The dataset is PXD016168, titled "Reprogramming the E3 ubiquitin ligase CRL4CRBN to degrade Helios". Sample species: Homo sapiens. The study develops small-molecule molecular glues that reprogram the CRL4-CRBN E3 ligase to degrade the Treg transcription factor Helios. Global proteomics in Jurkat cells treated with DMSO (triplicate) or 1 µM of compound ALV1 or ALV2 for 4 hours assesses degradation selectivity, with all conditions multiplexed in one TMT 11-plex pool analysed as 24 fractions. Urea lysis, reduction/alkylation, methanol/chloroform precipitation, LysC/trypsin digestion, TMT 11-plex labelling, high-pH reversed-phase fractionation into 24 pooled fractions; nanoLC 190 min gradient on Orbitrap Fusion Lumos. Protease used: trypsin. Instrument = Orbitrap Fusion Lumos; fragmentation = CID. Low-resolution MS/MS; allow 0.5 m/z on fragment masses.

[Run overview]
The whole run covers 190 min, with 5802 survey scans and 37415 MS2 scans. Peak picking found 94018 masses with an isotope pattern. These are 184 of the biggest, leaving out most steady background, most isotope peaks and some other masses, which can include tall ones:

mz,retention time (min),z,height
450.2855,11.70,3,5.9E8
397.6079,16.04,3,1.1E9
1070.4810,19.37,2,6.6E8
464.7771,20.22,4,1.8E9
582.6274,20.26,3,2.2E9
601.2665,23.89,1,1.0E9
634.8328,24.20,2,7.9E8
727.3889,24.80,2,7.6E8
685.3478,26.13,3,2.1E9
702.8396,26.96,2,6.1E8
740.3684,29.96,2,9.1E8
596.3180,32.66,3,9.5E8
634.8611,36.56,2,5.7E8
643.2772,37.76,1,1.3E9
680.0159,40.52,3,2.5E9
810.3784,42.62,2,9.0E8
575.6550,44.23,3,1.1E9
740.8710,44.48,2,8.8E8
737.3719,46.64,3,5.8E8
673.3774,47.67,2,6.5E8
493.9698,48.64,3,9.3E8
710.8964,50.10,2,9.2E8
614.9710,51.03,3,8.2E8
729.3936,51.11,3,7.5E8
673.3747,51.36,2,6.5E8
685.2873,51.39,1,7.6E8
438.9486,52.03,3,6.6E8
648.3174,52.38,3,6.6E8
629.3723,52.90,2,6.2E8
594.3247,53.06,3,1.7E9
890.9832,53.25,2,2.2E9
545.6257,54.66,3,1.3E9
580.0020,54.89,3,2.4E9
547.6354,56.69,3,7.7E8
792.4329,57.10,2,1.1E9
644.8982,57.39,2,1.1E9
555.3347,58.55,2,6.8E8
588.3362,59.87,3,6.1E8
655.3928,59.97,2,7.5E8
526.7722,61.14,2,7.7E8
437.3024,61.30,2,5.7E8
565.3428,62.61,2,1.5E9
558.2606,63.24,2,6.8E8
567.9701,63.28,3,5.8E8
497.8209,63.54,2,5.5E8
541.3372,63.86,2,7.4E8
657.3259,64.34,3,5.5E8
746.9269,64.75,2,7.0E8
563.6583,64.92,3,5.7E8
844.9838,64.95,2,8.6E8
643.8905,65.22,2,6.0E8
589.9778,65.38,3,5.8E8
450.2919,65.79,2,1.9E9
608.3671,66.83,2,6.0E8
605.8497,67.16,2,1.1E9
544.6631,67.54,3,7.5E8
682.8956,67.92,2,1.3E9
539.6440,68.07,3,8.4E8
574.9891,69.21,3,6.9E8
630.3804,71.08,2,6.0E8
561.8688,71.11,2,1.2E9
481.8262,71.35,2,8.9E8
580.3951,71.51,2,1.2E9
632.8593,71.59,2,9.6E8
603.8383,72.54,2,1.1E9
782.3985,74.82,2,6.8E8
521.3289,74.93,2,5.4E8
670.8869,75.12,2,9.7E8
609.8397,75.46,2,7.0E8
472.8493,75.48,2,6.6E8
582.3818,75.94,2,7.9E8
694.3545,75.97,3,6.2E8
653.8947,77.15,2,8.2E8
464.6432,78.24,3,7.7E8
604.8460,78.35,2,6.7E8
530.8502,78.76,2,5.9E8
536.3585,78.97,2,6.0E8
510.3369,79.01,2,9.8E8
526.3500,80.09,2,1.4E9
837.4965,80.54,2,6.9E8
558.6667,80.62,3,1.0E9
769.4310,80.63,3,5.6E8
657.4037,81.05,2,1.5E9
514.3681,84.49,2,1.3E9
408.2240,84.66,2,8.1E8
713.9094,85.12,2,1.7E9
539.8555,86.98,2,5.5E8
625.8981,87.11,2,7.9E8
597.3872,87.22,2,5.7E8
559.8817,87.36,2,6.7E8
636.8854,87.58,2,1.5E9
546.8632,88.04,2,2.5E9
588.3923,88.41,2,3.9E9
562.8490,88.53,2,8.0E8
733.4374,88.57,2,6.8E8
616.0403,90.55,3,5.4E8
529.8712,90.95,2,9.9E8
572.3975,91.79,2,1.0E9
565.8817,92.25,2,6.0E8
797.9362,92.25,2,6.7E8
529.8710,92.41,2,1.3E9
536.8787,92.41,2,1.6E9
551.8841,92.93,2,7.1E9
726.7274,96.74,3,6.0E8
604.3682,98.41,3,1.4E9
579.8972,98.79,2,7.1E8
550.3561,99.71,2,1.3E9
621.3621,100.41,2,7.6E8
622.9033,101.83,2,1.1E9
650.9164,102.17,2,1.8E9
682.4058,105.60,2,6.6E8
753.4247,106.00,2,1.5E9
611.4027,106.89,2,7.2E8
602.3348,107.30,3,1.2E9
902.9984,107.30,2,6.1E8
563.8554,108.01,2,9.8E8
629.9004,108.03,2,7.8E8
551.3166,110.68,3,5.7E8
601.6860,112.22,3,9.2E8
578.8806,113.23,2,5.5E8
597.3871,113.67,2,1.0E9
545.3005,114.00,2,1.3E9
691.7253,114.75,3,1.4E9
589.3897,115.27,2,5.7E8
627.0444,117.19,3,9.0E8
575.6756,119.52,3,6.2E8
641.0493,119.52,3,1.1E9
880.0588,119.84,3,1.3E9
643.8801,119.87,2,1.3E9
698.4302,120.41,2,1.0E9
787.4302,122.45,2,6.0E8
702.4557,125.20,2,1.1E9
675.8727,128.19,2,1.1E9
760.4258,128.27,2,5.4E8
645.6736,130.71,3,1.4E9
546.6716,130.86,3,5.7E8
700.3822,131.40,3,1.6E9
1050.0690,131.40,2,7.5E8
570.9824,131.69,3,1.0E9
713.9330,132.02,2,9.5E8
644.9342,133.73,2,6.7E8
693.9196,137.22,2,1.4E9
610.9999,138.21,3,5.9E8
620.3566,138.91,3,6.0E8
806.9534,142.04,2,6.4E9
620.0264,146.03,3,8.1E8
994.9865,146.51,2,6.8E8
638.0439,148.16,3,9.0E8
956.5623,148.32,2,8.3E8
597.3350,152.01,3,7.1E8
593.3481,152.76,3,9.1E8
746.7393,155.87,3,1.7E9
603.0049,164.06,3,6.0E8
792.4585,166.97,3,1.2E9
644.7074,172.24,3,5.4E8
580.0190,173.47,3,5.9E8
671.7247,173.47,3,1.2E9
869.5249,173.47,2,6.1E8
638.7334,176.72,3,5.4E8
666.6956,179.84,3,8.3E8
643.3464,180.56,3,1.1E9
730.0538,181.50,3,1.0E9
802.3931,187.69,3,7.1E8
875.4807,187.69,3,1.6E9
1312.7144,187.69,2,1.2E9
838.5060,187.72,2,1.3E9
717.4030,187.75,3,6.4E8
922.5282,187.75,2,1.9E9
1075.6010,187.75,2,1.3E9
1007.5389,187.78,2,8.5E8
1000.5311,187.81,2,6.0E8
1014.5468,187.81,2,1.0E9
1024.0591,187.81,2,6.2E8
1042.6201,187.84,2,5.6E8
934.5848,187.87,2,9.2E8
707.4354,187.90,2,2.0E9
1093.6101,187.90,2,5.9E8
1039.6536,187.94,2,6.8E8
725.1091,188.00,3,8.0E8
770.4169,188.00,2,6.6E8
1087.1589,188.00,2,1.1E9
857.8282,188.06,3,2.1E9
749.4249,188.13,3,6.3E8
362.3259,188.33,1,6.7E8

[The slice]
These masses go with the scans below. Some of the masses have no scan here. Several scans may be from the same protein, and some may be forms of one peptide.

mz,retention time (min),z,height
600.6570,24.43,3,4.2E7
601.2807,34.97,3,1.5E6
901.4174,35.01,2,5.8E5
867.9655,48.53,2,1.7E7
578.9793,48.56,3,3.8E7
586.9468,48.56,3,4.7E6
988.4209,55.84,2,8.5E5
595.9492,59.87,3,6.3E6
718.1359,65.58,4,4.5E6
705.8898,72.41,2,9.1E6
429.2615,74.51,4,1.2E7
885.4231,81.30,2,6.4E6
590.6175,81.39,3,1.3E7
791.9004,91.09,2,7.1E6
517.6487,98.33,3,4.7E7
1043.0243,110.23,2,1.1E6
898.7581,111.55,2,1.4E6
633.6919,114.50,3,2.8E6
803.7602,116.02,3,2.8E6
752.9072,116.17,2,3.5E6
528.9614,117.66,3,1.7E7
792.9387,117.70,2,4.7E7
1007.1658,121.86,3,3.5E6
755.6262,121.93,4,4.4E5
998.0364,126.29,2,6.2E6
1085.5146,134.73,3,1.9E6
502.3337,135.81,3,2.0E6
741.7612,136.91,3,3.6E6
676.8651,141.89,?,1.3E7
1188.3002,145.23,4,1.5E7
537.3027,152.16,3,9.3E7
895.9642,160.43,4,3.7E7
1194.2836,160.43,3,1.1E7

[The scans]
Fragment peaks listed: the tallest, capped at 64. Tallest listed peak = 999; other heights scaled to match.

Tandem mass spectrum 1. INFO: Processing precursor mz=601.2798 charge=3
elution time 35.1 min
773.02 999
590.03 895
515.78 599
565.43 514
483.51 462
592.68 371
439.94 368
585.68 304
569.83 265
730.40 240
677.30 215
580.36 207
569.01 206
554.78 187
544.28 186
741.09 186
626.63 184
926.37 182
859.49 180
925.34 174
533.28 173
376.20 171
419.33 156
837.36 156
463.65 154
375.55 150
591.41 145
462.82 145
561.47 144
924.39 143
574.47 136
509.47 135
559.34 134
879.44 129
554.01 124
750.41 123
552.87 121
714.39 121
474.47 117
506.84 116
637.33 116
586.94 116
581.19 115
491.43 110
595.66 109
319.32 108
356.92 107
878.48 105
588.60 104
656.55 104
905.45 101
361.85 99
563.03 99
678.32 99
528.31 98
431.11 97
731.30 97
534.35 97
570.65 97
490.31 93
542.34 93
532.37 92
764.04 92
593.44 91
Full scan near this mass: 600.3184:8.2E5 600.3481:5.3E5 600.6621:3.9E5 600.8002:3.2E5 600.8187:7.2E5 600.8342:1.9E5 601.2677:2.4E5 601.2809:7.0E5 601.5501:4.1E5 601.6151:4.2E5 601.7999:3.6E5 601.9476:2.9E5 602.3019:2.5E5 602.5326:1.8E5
Top hit: (+229.16)-LM(+15.99)M(+15.99)LQSC(+57.02)SGPTC(+57.02)R
How sure: 0.99
Assigned peaks: {"y7^2+": 419.33, "b5^2+": 439.94, "y8^2+": 462.82, "b6^2+": 483.51, "b2": 490.31, "y4": 533.28, "y5": 590.03, "b3": 637.33, "y6": 677.30, "y6 iso1": 678.32, "y12^2+": 730.40, "b4": 750.41, "y7": 837.36, "b5": 878.48, "y8": 924.39}

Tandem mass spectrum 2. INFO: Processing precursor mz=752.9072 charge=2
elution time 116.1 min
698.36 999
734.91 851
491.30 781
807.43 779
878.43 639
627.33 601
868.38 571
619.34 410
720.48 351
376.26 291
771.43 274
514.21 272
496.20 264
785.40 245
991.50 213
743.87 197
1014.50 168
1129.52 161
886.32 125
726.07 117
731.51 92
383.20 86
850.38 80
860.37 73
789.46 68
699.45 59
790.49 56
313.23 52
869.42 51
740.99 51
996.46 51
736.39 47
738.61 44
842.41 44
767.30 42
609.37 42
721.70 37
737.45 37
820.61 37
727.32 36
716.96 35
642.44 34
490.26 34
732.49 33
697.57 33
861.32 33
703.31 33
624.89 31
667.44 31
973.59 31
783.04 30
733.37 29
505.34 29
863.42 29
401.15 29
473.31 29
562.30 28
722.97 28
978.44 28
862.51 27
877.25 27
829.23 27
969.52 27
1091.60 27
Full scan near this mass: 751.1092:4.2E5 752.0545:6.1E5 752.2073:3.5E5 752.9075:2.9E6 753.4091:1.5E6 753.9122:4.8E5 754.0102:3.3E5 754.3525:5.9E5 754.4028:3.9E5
Top hit: (+229.16)-Q(+0.98)HHSSAHNK(+229.16)
How sure: 0.85
Assigned peaks: {"y1": 376.26, "y2-NH3": 473.31, "y2": 490.26, "b2": 496.20, "y7^2+": 505.34, "y3-H2O": 609.37, "y3": 627.33, "y4": 698.36, "y4 iso1": 699.45, "b4-NH3": 703.31, "b4": 720.48, "prec-H2O^2+": 743.87, "y5": 785.40, "b5-H2O": 789.46, "b5": 807.43, "a6": 850.38, "b6-H2O": 860.37, "b6": 878.43, "y7-H2O": 991.50, "b8": 1129.52}

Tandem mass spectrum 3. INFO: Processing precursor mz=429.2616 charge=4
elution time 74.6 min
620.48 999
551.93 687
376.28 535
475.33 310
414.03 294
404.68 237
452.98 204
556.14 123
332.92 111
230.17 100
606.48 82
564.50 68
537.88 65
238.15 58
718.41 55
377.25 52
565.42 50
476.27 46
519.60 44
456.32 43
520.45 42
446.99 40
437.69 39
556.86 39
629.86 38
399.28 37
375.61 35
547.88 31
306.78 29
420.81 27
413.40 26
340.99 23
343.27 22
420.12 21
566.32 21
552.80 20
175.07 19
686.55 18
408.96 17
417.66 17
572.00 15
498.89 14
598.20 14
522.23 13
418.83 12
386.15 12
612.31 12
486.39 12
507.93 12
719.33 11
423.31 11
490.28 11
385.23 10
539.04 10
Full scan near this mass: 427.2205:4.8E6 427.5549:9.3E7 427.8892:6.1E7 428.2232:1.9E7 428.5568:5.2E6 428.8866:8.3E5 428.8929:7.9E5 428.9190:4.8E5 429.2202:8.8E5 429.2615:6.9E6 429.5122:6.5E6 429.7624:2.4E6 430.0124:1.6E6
Top hit: (+229.16)-LLFDRPMHVK(+229.16)
How sure: 0.99
Assigned peaks: {"y6^3+": 332.92, "b1": 343.27, "y1": 376.28, "y1 iso1": 377.25, "b8^3+": 414.03, "y5^2+": 420.81, "b2": 456.32, "y2": 475.33, "y2 iso1": 476.27, "b7^2+": 551.93, "y7^2+": 556.14, "b8^2+": 620.48, "y8^2+": 629.86, "b4": 718.41, "b4 iso1": 719.33}

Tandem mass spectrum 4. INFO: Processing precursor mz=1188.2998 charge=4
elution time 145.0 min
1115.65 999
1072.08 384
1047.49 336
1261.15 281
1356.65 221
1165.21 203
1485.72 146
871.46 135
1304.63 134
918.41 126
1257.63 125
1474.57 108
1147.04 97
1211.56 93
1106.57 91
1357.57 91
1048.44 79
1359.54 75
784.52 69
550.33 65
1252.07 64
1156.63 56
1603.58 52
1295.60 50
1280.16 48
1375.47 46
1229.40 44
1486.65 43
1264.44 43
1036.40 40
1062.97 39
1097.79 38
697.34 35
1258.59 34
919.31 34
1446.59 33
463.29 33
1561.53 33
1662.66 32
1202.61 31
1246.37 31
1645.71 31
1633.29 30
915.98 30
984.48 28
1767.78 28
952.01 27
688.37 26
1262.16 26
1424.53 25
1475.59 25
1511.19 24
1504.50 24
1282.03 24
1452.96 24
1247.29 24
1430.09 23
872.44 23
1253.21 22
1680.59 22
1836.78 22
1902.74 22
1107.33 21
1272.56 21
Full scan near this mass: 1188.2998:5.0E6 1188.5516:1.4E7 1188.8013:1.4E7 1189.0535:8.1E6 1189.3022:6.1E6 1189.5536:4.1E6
Top hit: (+229.16)-VTEETEEPIVEC(+57.02)QEC(+57.02)ETEVSPSQTGGSSGDLGDISSFSSK(+229.16)
How sure: 0.99
Assigned peaks: {"y2": 463.29, "y3": 550.33, "b4": 688.37, "y4": 697.34, "y5": 784.52, "y6": 871.46, "y6 iso1": 872.44, "y17^2+": 915.98, "b6": 918.41, "b6 iso1": 919.31, "y7": 984.48, "b7": 1047.49, "b7 iso1": 1048.44, "y20-H2O^2+": 1062.97, "y20^2+": 1072.08, "y21-H2O^2+": 1106.57, "y21^2+": 1115.65, "b17^2+": 1147.04, "y9": 1156.63, "y22^2+": 1165.21, "b18^2+": 1211.56, "b9": 1257.63, "b9 iso1": 1258.59, "b19^2+": 1261.15, "y24^2+": 1280.16, "b20-H2O^2+": 1295.60, "b20^2+": 1304.63, "b10": 1356.65, "b10 iso1": 1357.57, "b11": 1485.72, "b11 iso1": 1486.65, "b24^2+": 1511.19, "y29^2+": 1633.29, "b12": 1645.71, "b14": 1902.74}

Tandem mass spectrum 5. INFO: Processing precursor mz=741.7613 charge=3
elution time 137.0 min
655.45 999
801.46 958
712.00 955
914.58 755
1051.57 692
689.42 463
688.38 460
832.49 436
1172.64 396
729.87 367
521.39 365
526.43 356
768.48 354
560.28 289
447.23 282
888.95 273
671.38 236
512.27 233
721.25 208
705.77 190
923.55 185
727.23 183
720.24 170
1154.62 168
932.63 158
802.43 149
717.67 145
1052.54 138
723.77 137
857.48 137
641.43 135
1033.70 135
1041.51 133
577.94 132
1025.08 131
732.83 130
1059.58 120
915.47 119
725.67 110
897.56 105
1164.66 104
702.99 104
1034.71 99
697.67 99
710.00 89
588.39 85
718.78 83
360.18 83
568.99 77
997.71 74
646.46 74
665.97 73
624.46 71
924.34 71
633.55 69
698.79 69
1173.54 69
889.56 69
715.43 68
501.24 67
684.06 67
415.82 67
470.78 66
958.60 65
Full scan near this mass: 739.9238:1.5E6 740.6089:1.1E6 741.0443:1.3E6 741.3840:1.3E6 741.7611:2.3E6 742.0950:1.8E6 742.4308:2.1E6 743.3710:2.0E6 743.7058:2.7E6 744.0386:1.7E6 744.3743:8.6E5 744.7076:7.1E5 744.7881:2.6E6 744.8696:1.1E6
Top hit: (+229.16)-SLASTPATTLHLLQLSGQR
How sure: 0.99
Assigned peaks: {"y3": 360.18, "y4": 447.23, "b3": 501.24, "b9-H2O^2+": 521.39, "y9^2+": 526.43, "y5": 560.28, "b10-H2O^2+": 577.94, "b4": 588.39, "y11-H2O^2+": 624.46, "y11^2+": 633.55, "b11-H2O^2+": 646.46, "b11^2+": 655.45, "b5-H2O or y6-NH3": 671.38, "y12^2+": 684.06, "y6": 688.38, "b5": 689.42, "b12-H2O^2+": 702.99, "b12^2+": 712.00, "y7": 801.46, "y7 iso1": 802.43, "b14^2+": 832.49, "b7": 857.48, "y17^2+ or y8-NH3": 897.56, "y8": 914.58, "y8 iso1": 915.47, "b16-H2O^2+": 923.55, "b16^2+": 932.63, "b8": 958.60, "b18^2+": 1025.08, "y9": 1051.57, "y9 iso1": 1052.54, "b9": 1059.58, "b10-H2O": 1154.62, "y10": 1164.66, "b10": 1172.64, "b10 iso1": 1173.54}

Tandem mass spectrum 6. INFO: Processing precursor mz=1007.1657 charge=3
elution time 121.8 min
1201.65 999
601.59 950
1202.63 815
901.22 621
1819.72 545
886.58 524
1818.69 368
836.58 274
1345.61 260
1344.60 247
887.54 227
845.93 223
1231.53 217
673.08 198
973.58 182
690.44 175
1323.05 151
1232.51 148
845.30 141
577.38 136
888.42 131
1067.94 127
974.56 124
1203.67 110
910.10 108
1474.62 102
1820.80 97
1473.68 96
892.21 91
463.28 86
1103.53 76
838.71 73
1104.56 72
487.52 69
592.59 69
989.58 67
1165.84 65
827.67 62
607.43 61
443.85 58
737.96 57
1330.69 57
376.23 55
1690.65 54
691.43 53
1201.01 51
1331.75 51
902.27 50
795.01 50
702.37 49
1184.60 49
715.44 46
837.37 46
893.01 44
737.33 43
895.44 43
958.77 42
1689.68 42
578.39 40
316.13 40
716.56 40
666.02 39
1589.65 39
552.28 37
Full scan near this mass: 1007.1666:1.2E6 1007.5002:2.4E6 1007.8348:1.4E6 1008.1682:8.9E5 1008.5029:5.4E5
Top hit: (+229.16)-IDEDGENTQIEDTEPMSPVLNSK(+229.16)
How sure: 0.99
Assigned peaks: {"y1": 376.23, "y6^2+": 443.85, "y2": 463.28, "y7^2+": 487.52, "y3": 577.38, "y3 iso1": 578.39, "y9^2+": 601.59, "y10^2+": 666.02, "b10^2+": 673.08, "y4": 690.44, "y4 iso1": 691.43, "b4": 702.37, "b11^2+": 737.33, "b12^2+": 795.01, "b13-H2O^2+": 836.58, "y13^2+": 838.71, "b13^2+": 845.30, "y6": 886.58, "y6 iso1": 887.54, "y14^2+": 895.44, "b14-H2O^2+": 901.22, "b14^2+": 910.10, "y7": 973.58, "y7 iso1": 974.56, "b17^2+": 1067.94, "b8": 1103.53, "y9-NH3": 1184.60, "y9": 1201.65, "y9 iso1": 1202.63, "b9": 1231.53, "b9 iso1": 1232.51, "b22^2+": 1323.05, "y10": 1330.69, "y10 iso1": 1331.75, "b10": 1344.60, "b10 iso1": 1345.61, "b11": 1473.68, "b11 iso1": 1474.62, "b13": 1689.68, "b13 iso1": 1690.65, "b14": 1818.69}

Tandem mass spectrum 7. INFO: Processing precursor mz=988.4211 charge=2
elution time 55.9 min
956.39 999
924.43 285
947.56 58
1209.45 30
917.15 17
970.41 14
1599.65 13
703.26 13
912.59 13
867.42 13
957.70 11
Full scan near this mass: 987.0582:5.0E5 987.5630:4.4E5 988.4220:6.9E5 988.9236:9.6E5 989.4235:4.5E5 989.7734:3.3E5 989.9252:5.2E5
Top hit: (+229.16)-M(+15.99)GGMEGPFGGGM(+15.99)ENMGR
How sure: 0.20
Also possible: (+229.16)-M(+15.99)GGMEGPFGGGMENM(+15.99)GR - 0.20; (+229.16)-M(+15.99)GGM(+15.99)EGPFGGGMENMGR - 0.10
These differ only in where the modification sits.
Assigned peaks, assuming the first: {"y9": 924.43}

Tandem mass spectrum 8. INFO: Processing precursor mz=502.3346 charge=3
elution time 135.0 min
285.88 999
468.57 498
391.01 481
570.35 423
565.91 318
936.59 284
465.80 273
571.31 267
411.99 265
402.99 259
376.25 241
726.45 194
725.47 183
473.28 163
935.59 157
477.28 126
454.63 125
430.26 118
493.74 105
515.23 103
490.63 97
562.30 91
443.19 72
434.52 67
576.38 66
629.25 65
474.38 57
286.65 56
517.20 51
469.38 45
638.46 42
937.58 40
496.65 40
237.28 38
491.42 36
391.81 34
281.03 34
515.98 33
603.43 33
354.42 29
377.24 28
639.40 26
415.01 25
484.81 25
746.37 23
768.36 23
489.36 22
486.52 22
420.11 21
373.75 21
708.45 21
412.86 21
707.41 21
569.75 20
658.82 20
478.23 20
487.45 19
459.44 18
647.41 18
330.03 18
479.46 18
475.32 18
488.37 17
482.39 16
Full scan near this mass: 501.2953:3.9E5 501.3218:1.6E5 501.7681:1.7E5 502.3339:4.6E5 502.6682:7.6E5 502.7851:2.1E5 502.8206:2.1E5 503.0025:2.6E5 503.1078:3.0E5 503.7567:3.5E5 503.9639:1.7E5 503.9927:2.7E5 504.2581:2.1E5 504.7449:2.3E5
Top hit: (+229.16)-LVPVSPLPPK(+229.16)
How sure: 0.98
Assigned peaks: {"y2^2+": 237.28, "y3^2+": 285.88, "y1": 376.25, "y1 iso1": 377.24, "y5^2+": 391.01, "b6-H2O^2+": 402.99, "b6^2+": 411.99, "b7^2+": 468.57, "y2": 473.28, "y2 iso1": 474.38, "y3": 570.35, "b4": 638.46, "b5-H2O": 707.41, "b5": 725.47, "b7": 935.59}

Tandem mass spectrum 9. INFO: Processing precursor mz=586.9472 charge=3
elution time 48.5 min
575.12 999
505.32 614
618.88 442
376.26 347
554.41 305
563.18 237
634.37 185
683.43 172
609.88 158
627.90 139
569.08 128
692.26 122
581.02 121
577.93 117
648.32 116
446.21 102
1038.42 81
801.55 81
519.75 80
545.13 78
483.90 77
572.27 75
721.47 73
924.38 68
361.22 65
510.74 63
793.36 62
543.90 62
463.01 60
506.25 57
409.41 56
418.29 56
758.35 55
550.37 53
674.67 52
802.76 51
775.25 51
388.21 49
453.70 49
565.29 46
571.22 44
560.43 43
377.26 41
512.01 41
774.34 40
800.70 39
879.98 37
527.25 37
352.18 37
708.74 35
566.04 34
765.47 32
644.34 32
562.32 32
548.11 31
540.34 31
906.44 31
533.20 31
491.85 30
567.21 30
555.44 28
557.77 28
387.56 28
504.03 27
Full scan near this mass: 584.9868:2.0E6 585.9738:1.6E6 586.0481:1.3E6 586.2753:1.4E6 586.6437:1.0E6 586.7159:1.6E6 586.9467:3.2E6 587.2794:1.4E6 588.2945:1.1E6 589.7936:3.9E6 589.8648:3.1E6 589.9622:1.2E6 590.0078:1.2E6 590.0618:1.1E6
Top hit: unassigned

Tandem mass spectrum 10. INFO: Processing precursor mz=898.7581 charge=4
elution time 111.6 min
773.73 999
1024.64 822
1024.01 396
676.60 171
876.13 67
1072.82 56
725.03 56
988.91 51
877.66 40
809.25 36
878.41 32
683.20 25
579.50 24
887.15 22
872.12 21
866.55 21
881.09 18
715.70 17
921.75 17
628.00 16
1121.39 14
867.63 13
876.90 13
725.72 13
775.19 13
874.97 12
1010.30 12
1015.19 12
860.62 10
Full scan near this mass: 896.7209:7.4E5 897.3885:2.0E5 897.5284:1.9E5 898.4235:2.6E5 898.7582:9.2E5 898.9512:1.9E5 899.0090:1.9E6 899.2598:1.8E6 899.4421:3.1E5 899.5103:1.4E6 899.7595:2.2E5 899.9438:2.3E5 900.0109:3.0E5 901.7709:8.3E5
Top hit: (+229.16)-DHRPALLPTQPPVVPQAPPPPPPPPQQQPIR
How sure: 0.90
Assigned peaks: {"y10^2+": 579.50, "y12^2+": 676.60, "b17^3+": 683.20, "y13^2+": 725.03, "y14^2+": 773.73, "y15^2+": 809.25, "y7": 866.55, "y7 iso1": 867.63, "b14^2+": 876.13, "b16^2+": 988.91, "b17^2+": 1024.01, "b18^2+": 1072.82}

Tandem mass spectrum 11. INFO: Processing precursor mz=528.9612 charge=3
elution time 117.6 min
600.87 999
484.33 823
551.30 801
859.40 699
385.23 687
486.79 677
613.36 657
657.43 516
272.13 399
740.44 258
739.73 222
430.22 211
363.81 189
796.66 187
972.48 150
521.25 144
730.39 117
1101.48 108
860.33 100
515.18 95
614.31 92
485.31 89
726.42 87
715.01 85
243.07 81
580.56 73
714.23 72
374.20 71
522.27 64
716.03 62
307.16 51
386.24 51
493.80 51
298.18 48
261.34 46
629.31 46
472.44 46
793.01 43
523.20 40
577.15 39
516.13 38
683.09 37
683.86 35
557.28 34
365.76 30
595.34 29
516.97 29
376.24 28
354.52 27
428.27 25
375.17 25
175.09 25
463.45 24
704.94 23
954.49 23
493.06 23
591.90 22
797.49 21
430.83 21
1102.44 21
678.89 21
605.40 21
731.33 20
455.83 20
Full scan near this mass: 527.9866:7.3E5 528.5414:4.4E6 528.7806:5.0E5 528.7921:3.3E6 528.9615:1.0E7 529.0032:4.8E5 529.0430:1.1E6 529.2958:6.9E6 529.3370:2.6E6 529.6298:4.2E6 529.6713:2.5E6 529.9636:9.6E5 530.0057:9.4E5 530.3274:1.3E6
Top hit: (+229.16)-LEEEELEVLPR
How sure: 0.99
Assigned peaks: {"y1": 175.09, "y2": 272.13, "y5^2+": 307.16, "y6^2+": 363.81, "y3": 385.23, "y3 iso1": 386.24, "y7^2+": 428.27, "b5^2+": 430.22, "y4": 484.33, "y4 iso1": 485.31, "b6^2+": 486.79, "b7^2+": 551.30, "y9^2+": 557.28, "y5-H2O": 595.34, "b8^2+": 600.87, "y5": 613.36, "y5 iso1": 614.31, "b9^2+": 657.43, "y6": 726.42, "b4": 730.39, "b4 iso1": 731.33, "b5": 859.40, "b5 iso1": 860.33, "b6-H2O": 954.49, "b6": 972.48, "b7": 1101.48, "b7 iso1": 1102.44}

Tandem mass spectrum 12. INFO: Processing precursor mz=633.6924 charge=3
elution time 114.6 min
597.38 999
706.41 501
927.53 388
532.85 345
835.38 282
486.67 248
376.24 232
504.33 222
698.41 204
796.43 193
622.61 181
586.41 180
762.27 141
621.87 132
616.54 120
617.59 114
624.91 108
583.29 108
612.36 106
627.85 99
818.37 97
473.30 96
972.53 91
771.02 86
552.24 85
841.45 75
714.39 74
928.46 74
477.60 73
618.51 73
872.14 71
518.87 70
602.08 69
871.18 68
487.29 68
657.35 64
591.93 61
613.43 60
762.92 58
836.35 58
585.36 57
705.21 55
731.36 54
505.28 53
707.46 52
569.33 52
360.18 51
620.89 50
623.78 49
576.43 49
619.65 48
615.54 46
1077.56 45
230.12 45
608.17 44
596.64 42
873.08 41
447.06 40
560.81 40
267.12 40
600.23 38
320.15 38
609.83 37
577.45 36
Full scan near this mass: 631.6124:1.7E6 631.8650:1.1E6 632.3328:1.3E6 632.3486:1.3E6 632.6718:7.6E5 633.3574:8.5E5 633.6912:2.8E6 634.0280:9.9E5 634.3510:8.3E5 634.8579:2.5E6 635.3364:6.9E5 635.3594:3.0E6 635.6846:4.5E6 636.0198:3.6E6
Top hit: (+229.16)-GVSIPLMHEAMQK(+229.16)
How sure: 0.99
Assigned peaks: {"y1": 376.24, "b3": 473.30, "y6^2+": 486.67, "y2": 504.33, "y2 iso1": 505.28, "b8^2+": 532.85, "y7^2+": 552.24, "b4": 586.41, "b9^2+": 597.38, "prec-H2O^3+": 627.85, "y9^2+": 657.35, "b11^2+": 698.41, "y4": 706.41, "y4 iso1": 707.46, "b12^2+": 762.27, "b6": 796.43, "y5-NH3": 818.37, "y5": 835.38, "y5 iso1": 836.35, "b7": 927.53, "b7 iso1": 928.46, "y6": 972.53}

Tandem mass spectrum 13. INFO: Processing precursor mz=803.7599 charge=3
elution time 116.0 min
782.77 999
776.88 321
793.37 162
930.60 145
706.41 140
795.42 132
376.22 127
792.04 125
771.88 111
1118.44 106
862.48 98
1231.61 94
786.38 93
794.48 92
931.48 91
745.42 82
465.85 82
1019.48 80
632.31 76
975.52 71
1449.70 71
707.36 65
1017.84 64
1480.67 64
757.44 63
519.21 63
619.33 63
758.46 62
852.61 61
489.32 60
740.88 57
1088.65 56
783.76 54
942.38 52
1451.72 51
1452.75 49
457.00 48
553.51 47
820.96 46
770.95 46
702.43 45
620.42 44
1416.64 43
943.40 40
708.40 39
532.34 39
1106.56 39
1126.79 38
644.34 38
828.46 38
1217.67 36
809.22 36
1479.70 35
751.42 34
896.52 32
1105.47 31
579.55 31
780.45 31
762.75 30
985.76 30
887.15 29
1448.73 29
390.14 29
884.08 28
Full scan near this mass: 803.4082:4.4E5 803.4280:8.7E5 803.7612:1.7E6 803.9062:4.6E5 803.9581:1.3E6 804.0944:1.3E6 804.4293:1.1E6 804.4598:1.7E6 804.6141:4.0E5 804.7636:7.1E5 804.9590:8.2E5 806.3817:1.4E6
Top hit: (+229.16)-WEVIANYM(+15.99)NIHSSSGVK(+229.16)
How sure: 0.99
Assigned peaks: {"y1": 376.22, "y7^2+": 465.85, "y3": 532.34, "y9^2+": 579.55, "y4": 619.33, "b3": 644.34, "y5": 706.41, "y5 iso1": 707.36, "b4": 757.44, "y12-H2O^2+ or y12-NH3^2+": 782.77, "y6": 793.37, "y6 iso1": 794.48, "b5": 828.46, "b12^2+": 852.61, "y7 or b14-H2O^2+": 930.60, "b6": 942.38, "b6 iso1": 943.40, "b7": 1105.47, "y11-H2O": 1449.70, "b10": 1479.70}

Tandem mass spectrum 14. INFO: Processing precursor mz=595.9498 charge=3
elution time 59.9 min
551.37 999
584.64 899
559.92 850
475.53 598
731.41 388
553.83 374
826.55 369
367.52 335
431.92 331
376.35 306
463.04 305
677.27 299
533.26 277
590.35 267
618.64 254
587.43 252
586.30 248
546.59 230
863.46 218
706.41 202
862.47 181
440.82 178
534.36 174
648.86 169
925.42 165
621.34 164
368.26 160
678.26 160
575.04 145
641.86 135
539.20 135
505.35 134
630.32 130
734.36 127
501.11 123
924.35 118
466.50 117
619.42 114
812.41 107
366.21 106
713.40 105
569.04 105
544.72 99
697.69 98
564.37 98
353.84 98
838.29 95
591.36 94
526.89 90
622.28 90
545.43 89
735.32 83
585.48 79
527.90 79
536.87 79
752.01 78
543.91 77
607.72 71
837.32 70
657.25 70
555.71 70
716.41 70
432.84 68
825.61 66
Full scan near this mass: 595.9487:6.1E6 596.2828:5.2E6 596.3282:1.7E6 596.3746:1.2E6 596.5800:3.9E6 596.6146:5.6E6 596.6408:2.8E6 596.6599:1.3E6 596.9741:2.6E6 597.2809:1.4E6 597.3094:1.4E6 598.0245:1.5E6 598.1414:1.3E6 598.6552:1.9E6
Against scan 1, this peptide measures about 15.99 Da lighter. Shared peaks include scan 1's y4, y6, y7, y8 and y8^2+. Shifted by that mass, divided by the ion's charge: scan 1's b3 to 621.34, b4 to 734.36, b5 to 862.47, b6^2+ to 475.53.
Top hit: (+229.16)-LM(+15.99)MLQSC(+57.02)SGPTC(+57.02)R
How sure: 0.50
Also possible: (+229.16)-LMM(+15.99)LQSC(+57.02)SGPTC(+57.02)R - 0.35
These differ only in where the modification sits.
Assigned peaks, assuming the first: {"y8^2+": 463.04, "b6^2+": 475.53, "y9^2+": 526.89, "y4": 533.26, "b3": 621.34, "y11^2+": 648.86, "y6": 677.27, "y6 iso1": 678.26, "b4-H2O": 716.41, "b4": 734.36, "y7": 837.32, "b5": 862.47, "y8": 924.35}

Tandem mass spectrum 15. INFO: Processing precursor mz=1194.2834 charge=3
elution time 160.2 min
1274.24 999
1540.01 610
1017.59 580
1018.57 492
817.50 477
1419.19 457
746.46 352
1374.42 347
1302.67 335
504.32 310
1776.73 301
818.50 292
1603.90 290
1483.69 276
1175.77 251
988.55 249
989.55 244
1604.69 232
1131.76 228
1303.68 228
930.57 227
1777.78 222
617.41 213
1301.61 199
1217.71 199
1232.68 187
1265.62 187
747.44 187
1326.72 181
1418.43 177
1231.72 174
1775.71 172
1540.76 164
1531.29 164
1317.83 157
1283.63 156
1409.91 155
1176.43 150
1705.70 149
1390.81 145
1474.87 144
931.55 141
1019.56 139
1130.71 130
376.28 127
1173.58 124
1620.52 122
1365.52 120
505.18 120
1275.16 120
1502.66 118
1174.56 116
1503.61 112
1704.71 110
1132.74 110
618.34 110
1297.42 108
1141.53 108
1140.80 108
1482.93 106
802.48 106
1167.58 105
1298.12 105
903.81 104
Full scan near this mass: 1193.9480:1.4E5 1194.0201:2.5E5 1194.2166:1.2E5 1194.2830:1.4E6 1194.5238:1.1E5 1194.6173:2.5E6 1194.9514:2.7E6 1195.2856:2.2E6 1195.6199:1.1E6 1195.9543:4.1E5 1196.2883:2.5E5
Top hit: (+229.16)-LPSSSTWGQQSNTTAC(+57.02)QSQATLSLAEIQK(+229.16)
How sure: 0.99
Assigned peaks: {"y1": 376.28, "y2": 504.32, "y2 iso1": 505.18, "y3": 617.41, "y3 iso1": 618.34, "y4": 746.46, "y4 iso1": 747.44, "b6": 802.48, "y5": 817.50, "y5 iso1": 818.50, "y14^2+": 903.81, "y6": 930.57, "y6 iso1": 931.55, "b7": 988.55, "y7": 1017.59, "y8": 1130.71, "y19^2+": 1140.80, "b9": 1173.58, "b20^2+": 1175.77, "y9": 1231.72, "b10-H2O": 1283.63, "y22^2+": 1297.42, "b10": 1301.61, "y10": 1302.67, "y10 iso1": 1303.68, "b25^2+": 1418.43, "b26^2+": 1482.93, "b12": 1502.66, "b12 iso1": 1503.61, "b14": 1704.71}

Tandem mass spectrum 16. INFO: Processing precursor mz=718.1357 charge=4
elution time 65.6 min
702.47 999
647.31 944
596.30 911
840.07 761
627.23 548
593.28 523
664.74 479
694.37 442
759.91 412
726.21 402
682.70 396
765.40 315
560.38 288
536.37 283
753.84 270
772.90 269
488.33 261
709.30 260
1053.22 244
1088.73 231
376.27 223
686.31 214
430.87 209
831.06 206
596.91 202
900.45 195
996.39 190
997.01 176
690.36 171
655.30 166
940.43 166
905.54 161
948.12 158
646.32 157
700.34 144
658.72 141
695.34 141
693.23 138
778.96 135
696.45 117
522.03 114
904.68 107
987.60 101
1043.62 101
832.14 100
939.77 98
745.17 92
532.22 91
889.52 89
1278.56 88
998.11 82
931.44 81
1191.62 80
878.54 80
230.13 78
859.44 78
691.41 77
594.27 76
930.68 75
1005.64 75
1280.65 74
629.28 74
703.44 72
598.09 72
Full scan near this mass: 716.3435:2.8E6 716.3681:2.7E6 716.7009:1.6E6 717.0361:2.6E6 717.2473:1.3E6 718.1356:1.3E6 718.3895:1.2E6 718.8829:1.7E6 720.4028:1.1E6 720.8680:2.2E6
Top hit: (+229.16)-TK(+229.16)GDDTDTRDDISILATGC(+57.02)K(+229.16)
How sure: 0.99
Assigned peaks: {"y1": 376.27, "b4^2+": 430.87, "b5^2+": 488.33, "b10^3+": 522.03, "y2": 536.37, "y13^3+ or b11^3+": 560.38, "y3": 593.28, "y3 iso1": 594.27, "b7^2+ or y9^2+": 596.30, "b13^3+": 627.23, "b8^2+": 647.31, "b14^3+": 664.74, "y4": 694.37, "y4 iso1": 695.34, "b15^3+ or y11-H2O^2+": 702.47, "y17^3+": 709.30, "b16^3+": 726.21, "b17^3+": 759.91, "y5": 765.40, "b18^3+": 778.96, "b11-H2O^2+ or y13-H2O^2+": 831.06, "y13^2+ or b11^2+": 840.07, "y6": 878.54, "b13-NH3^2+ or b13-H2O^2+": 931.44, "b13^2+": 940.43, "y15^2+": 948.12, "b14-H2O^2+": 987.60, "b14^2+ or y16-H2O^2+": 996.39, "y16^2+": 1005.64, "b15^2+": 1053.22, "b16^2+": 1088.73, "b7 or y9": 1191.62}

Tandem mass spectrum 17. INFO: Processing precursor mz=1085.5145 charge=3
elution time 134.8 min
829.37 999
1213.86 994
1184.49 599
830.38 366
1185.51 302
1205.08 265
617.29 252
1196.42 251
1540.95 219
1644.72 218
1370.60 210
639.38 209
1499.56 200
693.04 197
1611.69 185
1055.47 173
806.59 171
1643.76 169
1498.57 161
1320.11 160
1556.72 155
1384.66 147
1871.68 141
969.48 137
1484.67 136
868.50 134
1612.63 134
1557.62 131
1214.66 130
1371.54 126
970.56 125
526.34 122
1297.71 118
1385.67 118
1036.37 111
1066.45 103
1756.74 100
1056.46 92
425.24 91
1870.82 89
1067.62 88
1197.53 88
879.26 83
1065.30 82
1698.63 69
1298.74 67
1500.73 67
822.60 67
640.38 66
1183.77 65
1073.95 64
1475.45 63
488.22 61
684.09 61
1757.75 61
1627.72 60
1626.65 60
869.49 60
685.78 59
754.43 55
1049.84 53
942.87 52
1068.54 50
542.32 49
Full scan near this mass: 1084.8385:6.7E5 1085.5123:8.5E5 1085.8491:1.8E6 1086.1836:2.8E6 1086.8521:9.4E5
Top hit: (+229.16)-EEEPDPEEWQLSGDSTLNTNDLTHLR
How sure: 0.99
Assigned peaks: {"y3": 425.24, "b2": 488.22, "y4": 526.34, "y9^2+": 542.32, "b3": 617.29, "y5": 639.38, "y5 iso1": 640.38, "b9^2+": 685.78, "y12^2+": 693.04, "y6": 754.43, "y15^2+": 822.60, "b5": 829.37, "b5 iso1": 830.38, "y7": 868.50, "y16^2+": 879.26, "y17^2+": 942.87, "y8": 969.48, "y18^2+": 1036.37, "b7": 1055.47, "b7 iso1": 1056.46, "y9-NH3": 1066.45, "y9-NH3 iso1": 1067.62, "b8": 1184.49, "b8 iso1": 1185.51, "y21^2+": 1213.86, "y11": 1297.71, "y11 iso1": 1298.74, "y23^2+": 1320.11, "b9": 1370.60, "b9 iso1": 1371.54, "y12": 1384.66, "y12 iso1": 1385.67, "b10": 1498.57, "y13": 1499.56, "y13 iso1": 1500.73, "b25^2+": 1540.95, "y14": 1556.72, "y14 iso1": 1557.62, "b11": 1611.69, "b11 iso1": 1612.63, "y15-NH3": 1626.65, "y15-NH3 iso1": 1627.72, "y15": 1643.76, "b12": 1698.63, "y16": 1756.74, "y16 iso1": 1757.75, "b14": 1870.82}

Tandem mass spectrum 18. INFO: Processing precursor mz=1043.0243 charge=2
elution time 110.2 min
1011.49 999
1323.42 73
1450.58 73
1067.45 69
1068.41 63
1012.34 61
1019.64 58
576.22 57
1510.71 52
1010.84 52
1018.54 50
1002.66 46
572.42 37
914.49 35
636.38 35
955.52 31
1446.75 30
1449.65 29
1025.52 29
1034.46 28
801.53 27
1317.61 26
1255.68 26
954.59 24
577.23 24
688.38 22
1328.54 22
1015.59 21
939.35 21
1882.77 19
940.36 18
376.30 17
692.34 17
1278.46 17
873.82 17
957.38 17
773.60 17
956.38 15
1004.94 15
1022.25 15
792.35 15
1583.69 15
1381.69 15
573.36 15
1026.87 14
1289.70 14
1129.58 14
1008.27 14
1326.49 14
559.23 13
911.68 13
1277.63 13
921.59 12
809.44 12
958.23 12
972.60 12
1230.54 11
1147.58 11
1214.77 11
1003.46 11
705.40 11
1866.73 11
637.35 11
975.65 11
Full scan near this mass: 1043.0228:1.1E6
Top hit: (+229.16)-AC(+57.02)DESFQPLGDIM(+15.99)K(+229.16)
How sure: 0.90
Assigned peaks: {"y1": 376.30, "b3": 576.22, "b3 iso1": 577.23, "y3": 636.38, "y3 iso1": 637.35, "b6": 939.35, "y7": 1018.54, "b7": 1067.45, "b9": 1277.63, "b10-NH3": 1317.61, "b11": 1449.65}

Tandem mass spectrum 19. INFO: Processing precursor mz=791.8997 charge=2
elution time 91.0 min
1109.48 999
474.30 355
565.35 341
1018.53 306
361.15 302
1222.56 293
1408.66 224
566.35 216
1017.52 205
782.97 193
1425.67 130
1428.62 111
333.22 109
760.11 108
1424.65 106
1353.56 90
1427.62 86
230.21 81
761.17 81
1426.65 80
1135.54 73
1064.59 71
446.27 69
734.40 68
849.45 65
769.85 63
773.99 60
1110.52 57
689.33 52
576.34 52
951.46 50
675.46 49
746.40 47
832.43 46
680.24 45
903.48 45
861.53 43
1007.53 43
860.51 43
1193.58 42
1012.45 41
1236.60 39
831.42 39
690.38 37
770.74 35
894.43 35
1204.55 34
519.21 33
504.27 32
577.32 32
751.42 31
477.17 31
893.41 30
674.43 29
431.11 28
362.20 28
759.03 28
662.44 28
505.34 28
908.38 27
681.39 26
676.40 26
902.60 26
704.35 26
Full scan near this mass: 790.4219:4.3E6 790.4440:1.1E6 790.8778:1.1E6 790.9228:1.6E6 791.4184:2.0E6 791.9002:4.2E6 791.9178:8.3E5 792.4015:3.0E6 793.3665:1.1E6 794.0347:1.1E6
Top hit: (+229.16)-MLPYGC(+57.02)LATGDR
How sure: 0.98
Assigned peaks: {"a1": 333.22, "b1": 361.15, "b1 iso1": 362.20, "y4-NH3": 431.11, "a2": 446.27, "b2": 474.30, "y5": 519.21, "b4": 734.40, "prec-H2O^2+": 782.97, "y8-H2O": 831.42, "y8-NH3": 832.43, "y8": 849.45, "b6": 951.46, "y9": 1012.45, "b7": 1064.59, "y10": 1109.48, "y10 iso1": 1110.52, "b8": 1135.54, "y11-H2O": 1204.55, "y11": 1222.56, "b9": 1236.60, "b11": 1408.66}

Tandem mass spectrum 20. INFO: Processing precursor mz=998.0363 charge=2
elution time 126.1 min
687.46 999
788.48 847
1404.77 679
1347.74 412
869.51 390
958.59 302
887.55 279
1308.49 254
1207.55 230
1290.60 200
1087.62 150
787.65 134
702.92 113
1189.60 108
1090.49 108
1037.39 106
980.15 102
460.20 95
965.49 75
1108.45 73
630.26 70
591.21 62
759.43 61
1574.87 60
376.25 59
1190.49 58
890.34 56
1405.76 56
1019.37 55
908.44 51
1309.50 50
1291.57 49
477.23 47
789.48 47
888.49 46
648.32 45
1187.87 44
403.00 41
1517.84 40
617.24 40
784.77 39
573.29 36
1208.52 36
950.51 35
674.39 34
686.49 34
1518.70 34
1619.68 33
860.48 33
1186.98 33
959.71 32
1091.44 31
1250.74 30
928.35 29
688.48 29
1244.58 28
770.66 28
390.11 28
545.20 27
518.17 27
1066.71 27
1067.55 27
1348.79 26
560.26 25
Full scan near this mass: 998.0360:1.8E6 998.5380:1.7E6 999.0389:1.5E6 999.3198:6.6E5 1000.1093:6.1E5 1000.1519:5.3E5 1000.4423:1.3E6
Top hit: EQYGLGPYEAVTPLTK(+229.16)
How sure: 0.99
Assigned peaks: {"y1": 376.25, "b4-H2O": 460.20, "y2": 477.23, "b5": 591.21, "b6-H2O": 630.26, "b6": 648.32, "y10^2+": 674.39, "y4": 687.46, "y4 iso1": 688.48, "y11^2+": 702.92, "y12^2+": 759.43, "y5": 788.48, "y5 iso1": 789.48, "y14^2+ or y6-H2O": 869.51, "y6": 887.55, "y6 iso1": 888.49, "b8-H2O": 890.34, "b8": 908.44, "y7": 958.59, "y7 iso1": 959.71, "b9-H2O": 1019.37, "b9": 1037.39, "y8": 1087.62, "b10-H2O": 1090.49, "b10": 1108.45, "b11-H2O": 1189.60, "b11": 1207.55, "b11 iso1": 1208.52, "y9": 1250.74, "b12-H2O": 1290.60, "b12": 1308.49, "b12 iso1": 1309.50, "y10": 1347.74, "y10 iso1": 1348.79, "y11": 1404.77, "y12": 1517.84, "b14": 1518.70, "y13": 1574.87, "b15": 1619.68}

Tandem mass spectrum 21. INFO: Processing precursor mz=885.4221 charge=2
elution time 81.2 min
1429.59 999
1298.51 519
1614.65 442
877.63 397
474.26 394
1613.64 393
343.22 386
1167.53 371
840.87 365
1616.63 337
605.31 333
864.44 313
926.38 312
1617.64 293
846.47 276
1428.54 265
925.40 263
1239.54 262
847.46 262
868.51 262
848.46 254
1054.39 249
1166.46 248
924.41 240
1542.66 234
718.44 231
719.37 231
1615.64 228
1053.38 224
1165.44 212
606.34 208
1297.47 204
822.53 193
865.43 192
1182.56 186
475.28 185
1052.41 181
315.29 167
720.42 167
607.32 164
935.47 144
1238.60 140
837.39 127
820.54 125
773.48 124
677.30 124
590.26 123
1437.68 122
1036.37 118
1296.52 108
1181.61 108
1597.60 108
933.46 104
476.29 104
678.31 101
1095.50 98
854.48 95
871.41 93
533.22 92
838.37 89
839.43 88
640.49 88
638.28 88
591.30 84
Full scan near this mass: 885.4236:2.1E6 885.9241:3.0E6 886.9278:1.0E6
Relative to scan 1, the neutral mass is about 31.99 Da lighter. The peaks in common include scan 1's y4, y5, y6, y7 and y8. Moved by the same mass: that scan's b3 to 605.31, b4 to 718.44, b5 to 846.47.
Top hit: (+229.16)-LMMLQSC(+57.02)SGPTC(+57.02)R
How sure: 0.99
Assigned peaks: {"a1": 315.29, "b1": 343.22, "b2": 474.26, "y4": 533.22, "y5": 590.26, "b3": 605.31, "y6": 677.30, "b4": 718.44, "y7": 837.39, "y7 iso1": 838.37, "b5": 846.47, "y8": 924.41, "b6": 933.46, "y9": 1052.41, "y10": 1165.44, "y11": 1296.52}

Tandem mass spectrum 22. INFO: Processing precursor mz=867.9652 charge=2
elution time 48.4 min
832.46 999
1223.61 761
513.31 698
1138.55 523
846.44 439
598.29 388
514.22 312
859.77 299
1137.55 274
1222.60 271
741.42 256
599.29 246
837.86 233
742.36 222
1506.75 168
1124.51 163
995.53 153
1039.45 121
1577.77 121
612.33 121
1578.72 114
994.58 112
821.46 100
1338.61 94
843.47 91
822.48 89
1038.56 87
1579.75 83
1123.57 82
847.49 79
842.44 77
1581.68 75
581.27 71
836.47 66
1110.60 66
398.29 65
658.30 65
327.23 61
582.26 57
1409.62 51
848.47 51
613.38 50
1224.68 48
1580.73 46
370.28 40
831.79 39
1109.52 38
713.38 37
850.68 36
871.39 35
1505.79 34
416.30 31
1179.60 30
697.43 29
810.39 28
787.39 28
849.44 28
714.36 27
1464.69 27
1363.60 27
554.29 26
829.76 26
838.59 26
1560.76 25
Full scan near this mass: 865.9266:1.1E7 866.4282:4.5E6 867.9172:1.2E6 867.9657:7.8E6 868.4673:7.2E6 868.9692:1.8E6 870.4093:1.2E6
Top hit: (+229.16)-PADVEEPAVPQTPR
How sure: 0.99
Assigned peaks: {"b1": 327.23, "a2": 370.28, "b2": 398.29, "b3": 513.31, "b3 iso1": 514.22, "y5-NH3": 581.27, "y5": 598.29, "b4": 612.33, "b4 iso1": 613.38, "y6": 697.43, "a5": 713.38, "b5": 741.42, "a6": 842.44, "prec-NH3^2+": 859.77, "y9": 994.58, "b8": 1038.56, "a9": 1109.52, "y10": 1123.57, "b9": 1137.55, "y11": 1222.60, "b13": 1560.76}

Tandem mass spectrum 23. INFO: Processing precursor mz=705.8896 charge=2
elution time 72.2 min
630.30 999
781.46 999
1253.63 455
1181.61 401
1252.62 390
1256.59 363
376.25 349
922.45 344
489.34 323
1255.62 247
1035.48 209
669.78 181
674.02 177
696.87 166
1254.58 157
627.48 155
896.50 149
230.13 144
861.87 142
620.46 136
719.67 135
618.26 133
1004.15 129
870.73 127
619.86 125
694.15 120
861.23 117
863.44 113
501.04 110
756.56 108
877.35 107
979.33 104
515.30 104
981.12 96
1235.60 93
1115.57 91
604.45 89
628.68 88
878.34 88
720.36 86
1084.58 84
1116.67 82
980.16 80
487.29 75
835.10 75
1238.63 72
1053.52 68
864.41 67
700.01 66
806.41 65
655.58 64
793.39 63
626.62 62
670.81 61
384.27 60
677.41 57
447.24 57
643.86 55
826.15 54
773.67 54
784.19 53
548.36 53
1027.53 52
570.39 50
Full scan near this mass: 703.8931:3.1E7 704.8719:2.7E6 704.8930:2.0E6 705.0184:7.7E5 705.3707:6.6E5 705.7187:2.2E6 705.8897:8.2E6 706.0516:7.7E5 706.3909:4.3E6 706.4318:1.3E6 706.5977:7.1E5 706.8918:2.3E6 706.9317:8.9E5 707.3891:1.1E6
Top hit: (+229.16)-PGMDYELK(+229.16)
How sure: 0.99
Assigned peaks: {"y1": 376.25, "b2": 384.27, "a3": 487.29, "y2": 489.34, "b3": 515.30, "y3": 618.26, "b4": 630.30, "prec-H2O^2+": 696.87, "y4": 781.46, "b5": 793.39, "y5": 896.50, "b6": 922.45, "y6": 1027.53, "b7": 1035.48, "y7": 1084.58}

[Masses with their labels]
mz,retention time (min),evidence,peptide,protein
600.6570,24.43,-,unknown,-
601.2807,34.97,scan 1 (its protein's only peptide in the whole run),(+229.16)-LM(+15.99)M(+15.99)LQSC(+57.02)SGPTC(+57.02)R,GNS (rests on one peptide)
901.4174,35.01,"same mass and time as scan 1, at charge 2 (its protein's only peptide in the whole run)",(+229.16)-LM(+15.99)M(+15.99)LQSC(+57.02)SGPTC(+57.02)R,GNS (rests on one peptide)
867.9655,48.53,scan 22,(+229.16)-PADVEEPAVPQTPR,RBM33
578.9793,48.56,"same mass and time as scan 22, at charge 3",(+229.16)-PADVEEPAVPQTPR,RBM33
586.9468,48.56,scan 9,unknown,-
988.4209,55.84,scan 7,(+229.16)-M(+15.99)GGMEGPFGGGM(+15.99)ENMGR (only a guess),"HNRNPM, if the peptide is right"
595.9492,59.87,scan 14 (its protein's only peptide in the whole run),(+229.16)-LM(+15.99)MLQSC(+57.02)SGPTC(+57.02)R (site uncertain),GNS (rests on one peptide)
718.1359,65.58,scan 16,(+229.16)-TK(+229.16)GDDTDTRDDISILATGC(+57.02)K(+229.16),TP53BP1
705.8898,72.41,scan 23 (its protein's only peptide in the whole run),(+229.16)-PGMDYELK(+229.16),IRF2BPL (rests on one peptide)
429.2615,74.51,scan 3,(+229.16)-LLFDRPMHVK(+229.16),HNRNPM
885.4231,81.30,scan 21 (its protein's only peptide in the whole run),(+229.16)-LMMLQSC(+57.02)SGPTC(+57.02)R,GNS (rests on one peptide)
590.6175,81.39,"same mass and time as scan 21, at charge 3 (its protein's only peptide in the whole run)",(+229.16)-LMMLQSC(+57.02)SGPTC(+57.02)R,GNS (rests on one peptide)
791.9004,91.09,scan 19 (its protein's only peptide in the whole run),(+229.16)-MLPYGC(+57.02)LATGDR,PIK3CB (rests on one peptide)
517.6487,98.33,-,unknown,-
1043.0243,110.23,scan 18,(+229.16)-AC(+57.02)DESFQPLGDIM(+15.99)K(+229.16),GIGYF2
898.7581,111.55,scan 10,(+229.16)-DHRPALLPTQPPVVPQAPPPPPPPPQQQPIR,RBM33
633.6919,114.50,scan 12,(+229.16)-GVSIPLMHEAMQK(+229.16),GIGYF2
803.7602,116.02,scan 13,(+229.16)-WEVIANYM(+15.99)NIHSSSGVK(+229.16),DNAJC2
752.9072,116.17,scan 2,(+229.16)-Q(+0.98)HHSSAHNK(+229.16),TP53BP1
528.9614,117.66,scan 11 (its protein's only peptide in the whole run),(+229.16)-LEEEELEVLPR,TRIM11 (rests on one peptide)
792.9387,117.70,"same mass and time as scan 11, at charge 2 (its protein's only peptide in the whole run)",(+229.16)-LEEEELEVLPR,TRIM11 (rests on one peptide)
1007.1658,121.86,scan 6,(+229.16)-IDEDGENTQIEDTEPMSPVLNSK(+229.16),TP53BP1
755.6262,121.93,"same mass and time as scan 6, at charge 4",(+229.16)-IDEDGENTQIEDTEPMSPVLNSK(+229.16),TP53BP1
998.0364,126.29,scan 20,EQYGLGPYEAVTPLTK(+229.16),TP53BP1
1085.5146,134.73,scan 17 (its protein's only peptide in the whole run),(+229.16)-EEEPDPEEWQLSGDSTLNTNDLTHLR,SP3 (rests on one peptide)
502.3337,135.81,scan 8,(+229.16)-LVPVSPLPPK(+229.16),MOCS3
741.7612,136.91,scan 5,(+229.16)-SLASTPATTLHLLQLSGQR,TP53BP1
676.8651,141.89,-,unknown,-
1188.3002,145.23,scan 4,(+229.16)-VTEETEEPIVEC(+57.02)QEC(+57.02)ETEVSPSQTGGSSGDLGDISSFSSK(+229.16),TP53BP1
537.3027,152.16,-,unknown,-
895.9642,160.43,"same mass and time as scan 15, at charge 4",(+229.16)-LPSSSTWGQQSNTTAC(+57.02)QSQATLSLAEIQK(+229.16),GIGYF2
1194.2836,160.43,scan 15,(+229.16)-LPSSSTWGQQSNTTAC(+57.02)QSQATLSLAEIQK(+229.16),GIGYF2

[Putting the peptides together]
- Scans 2, 4, 5, 6, 16 and 20: 6 peptides of TP53-binding protein 1 (TP53BP1, Q12888). These scans cover residues 330-348, 536-558, 586-605, 1269-1308, 1598-1613 and 1902-1910 of its 1972 residues.
- Scans 10 and 22: 2 peptides of RNA-binding protein 33 (RBM33, Q96EV2). These scans cover residues 303-333 and 935-948 of its 1170 residues.
- Scans 12, 15 and 18: 3 peptides of GRB10-interacting GYF protein 2 (GIGYF2, Q6Y7W6). These scans cover residues 523-535, 572-585 and 923-951 of its 1299 residues.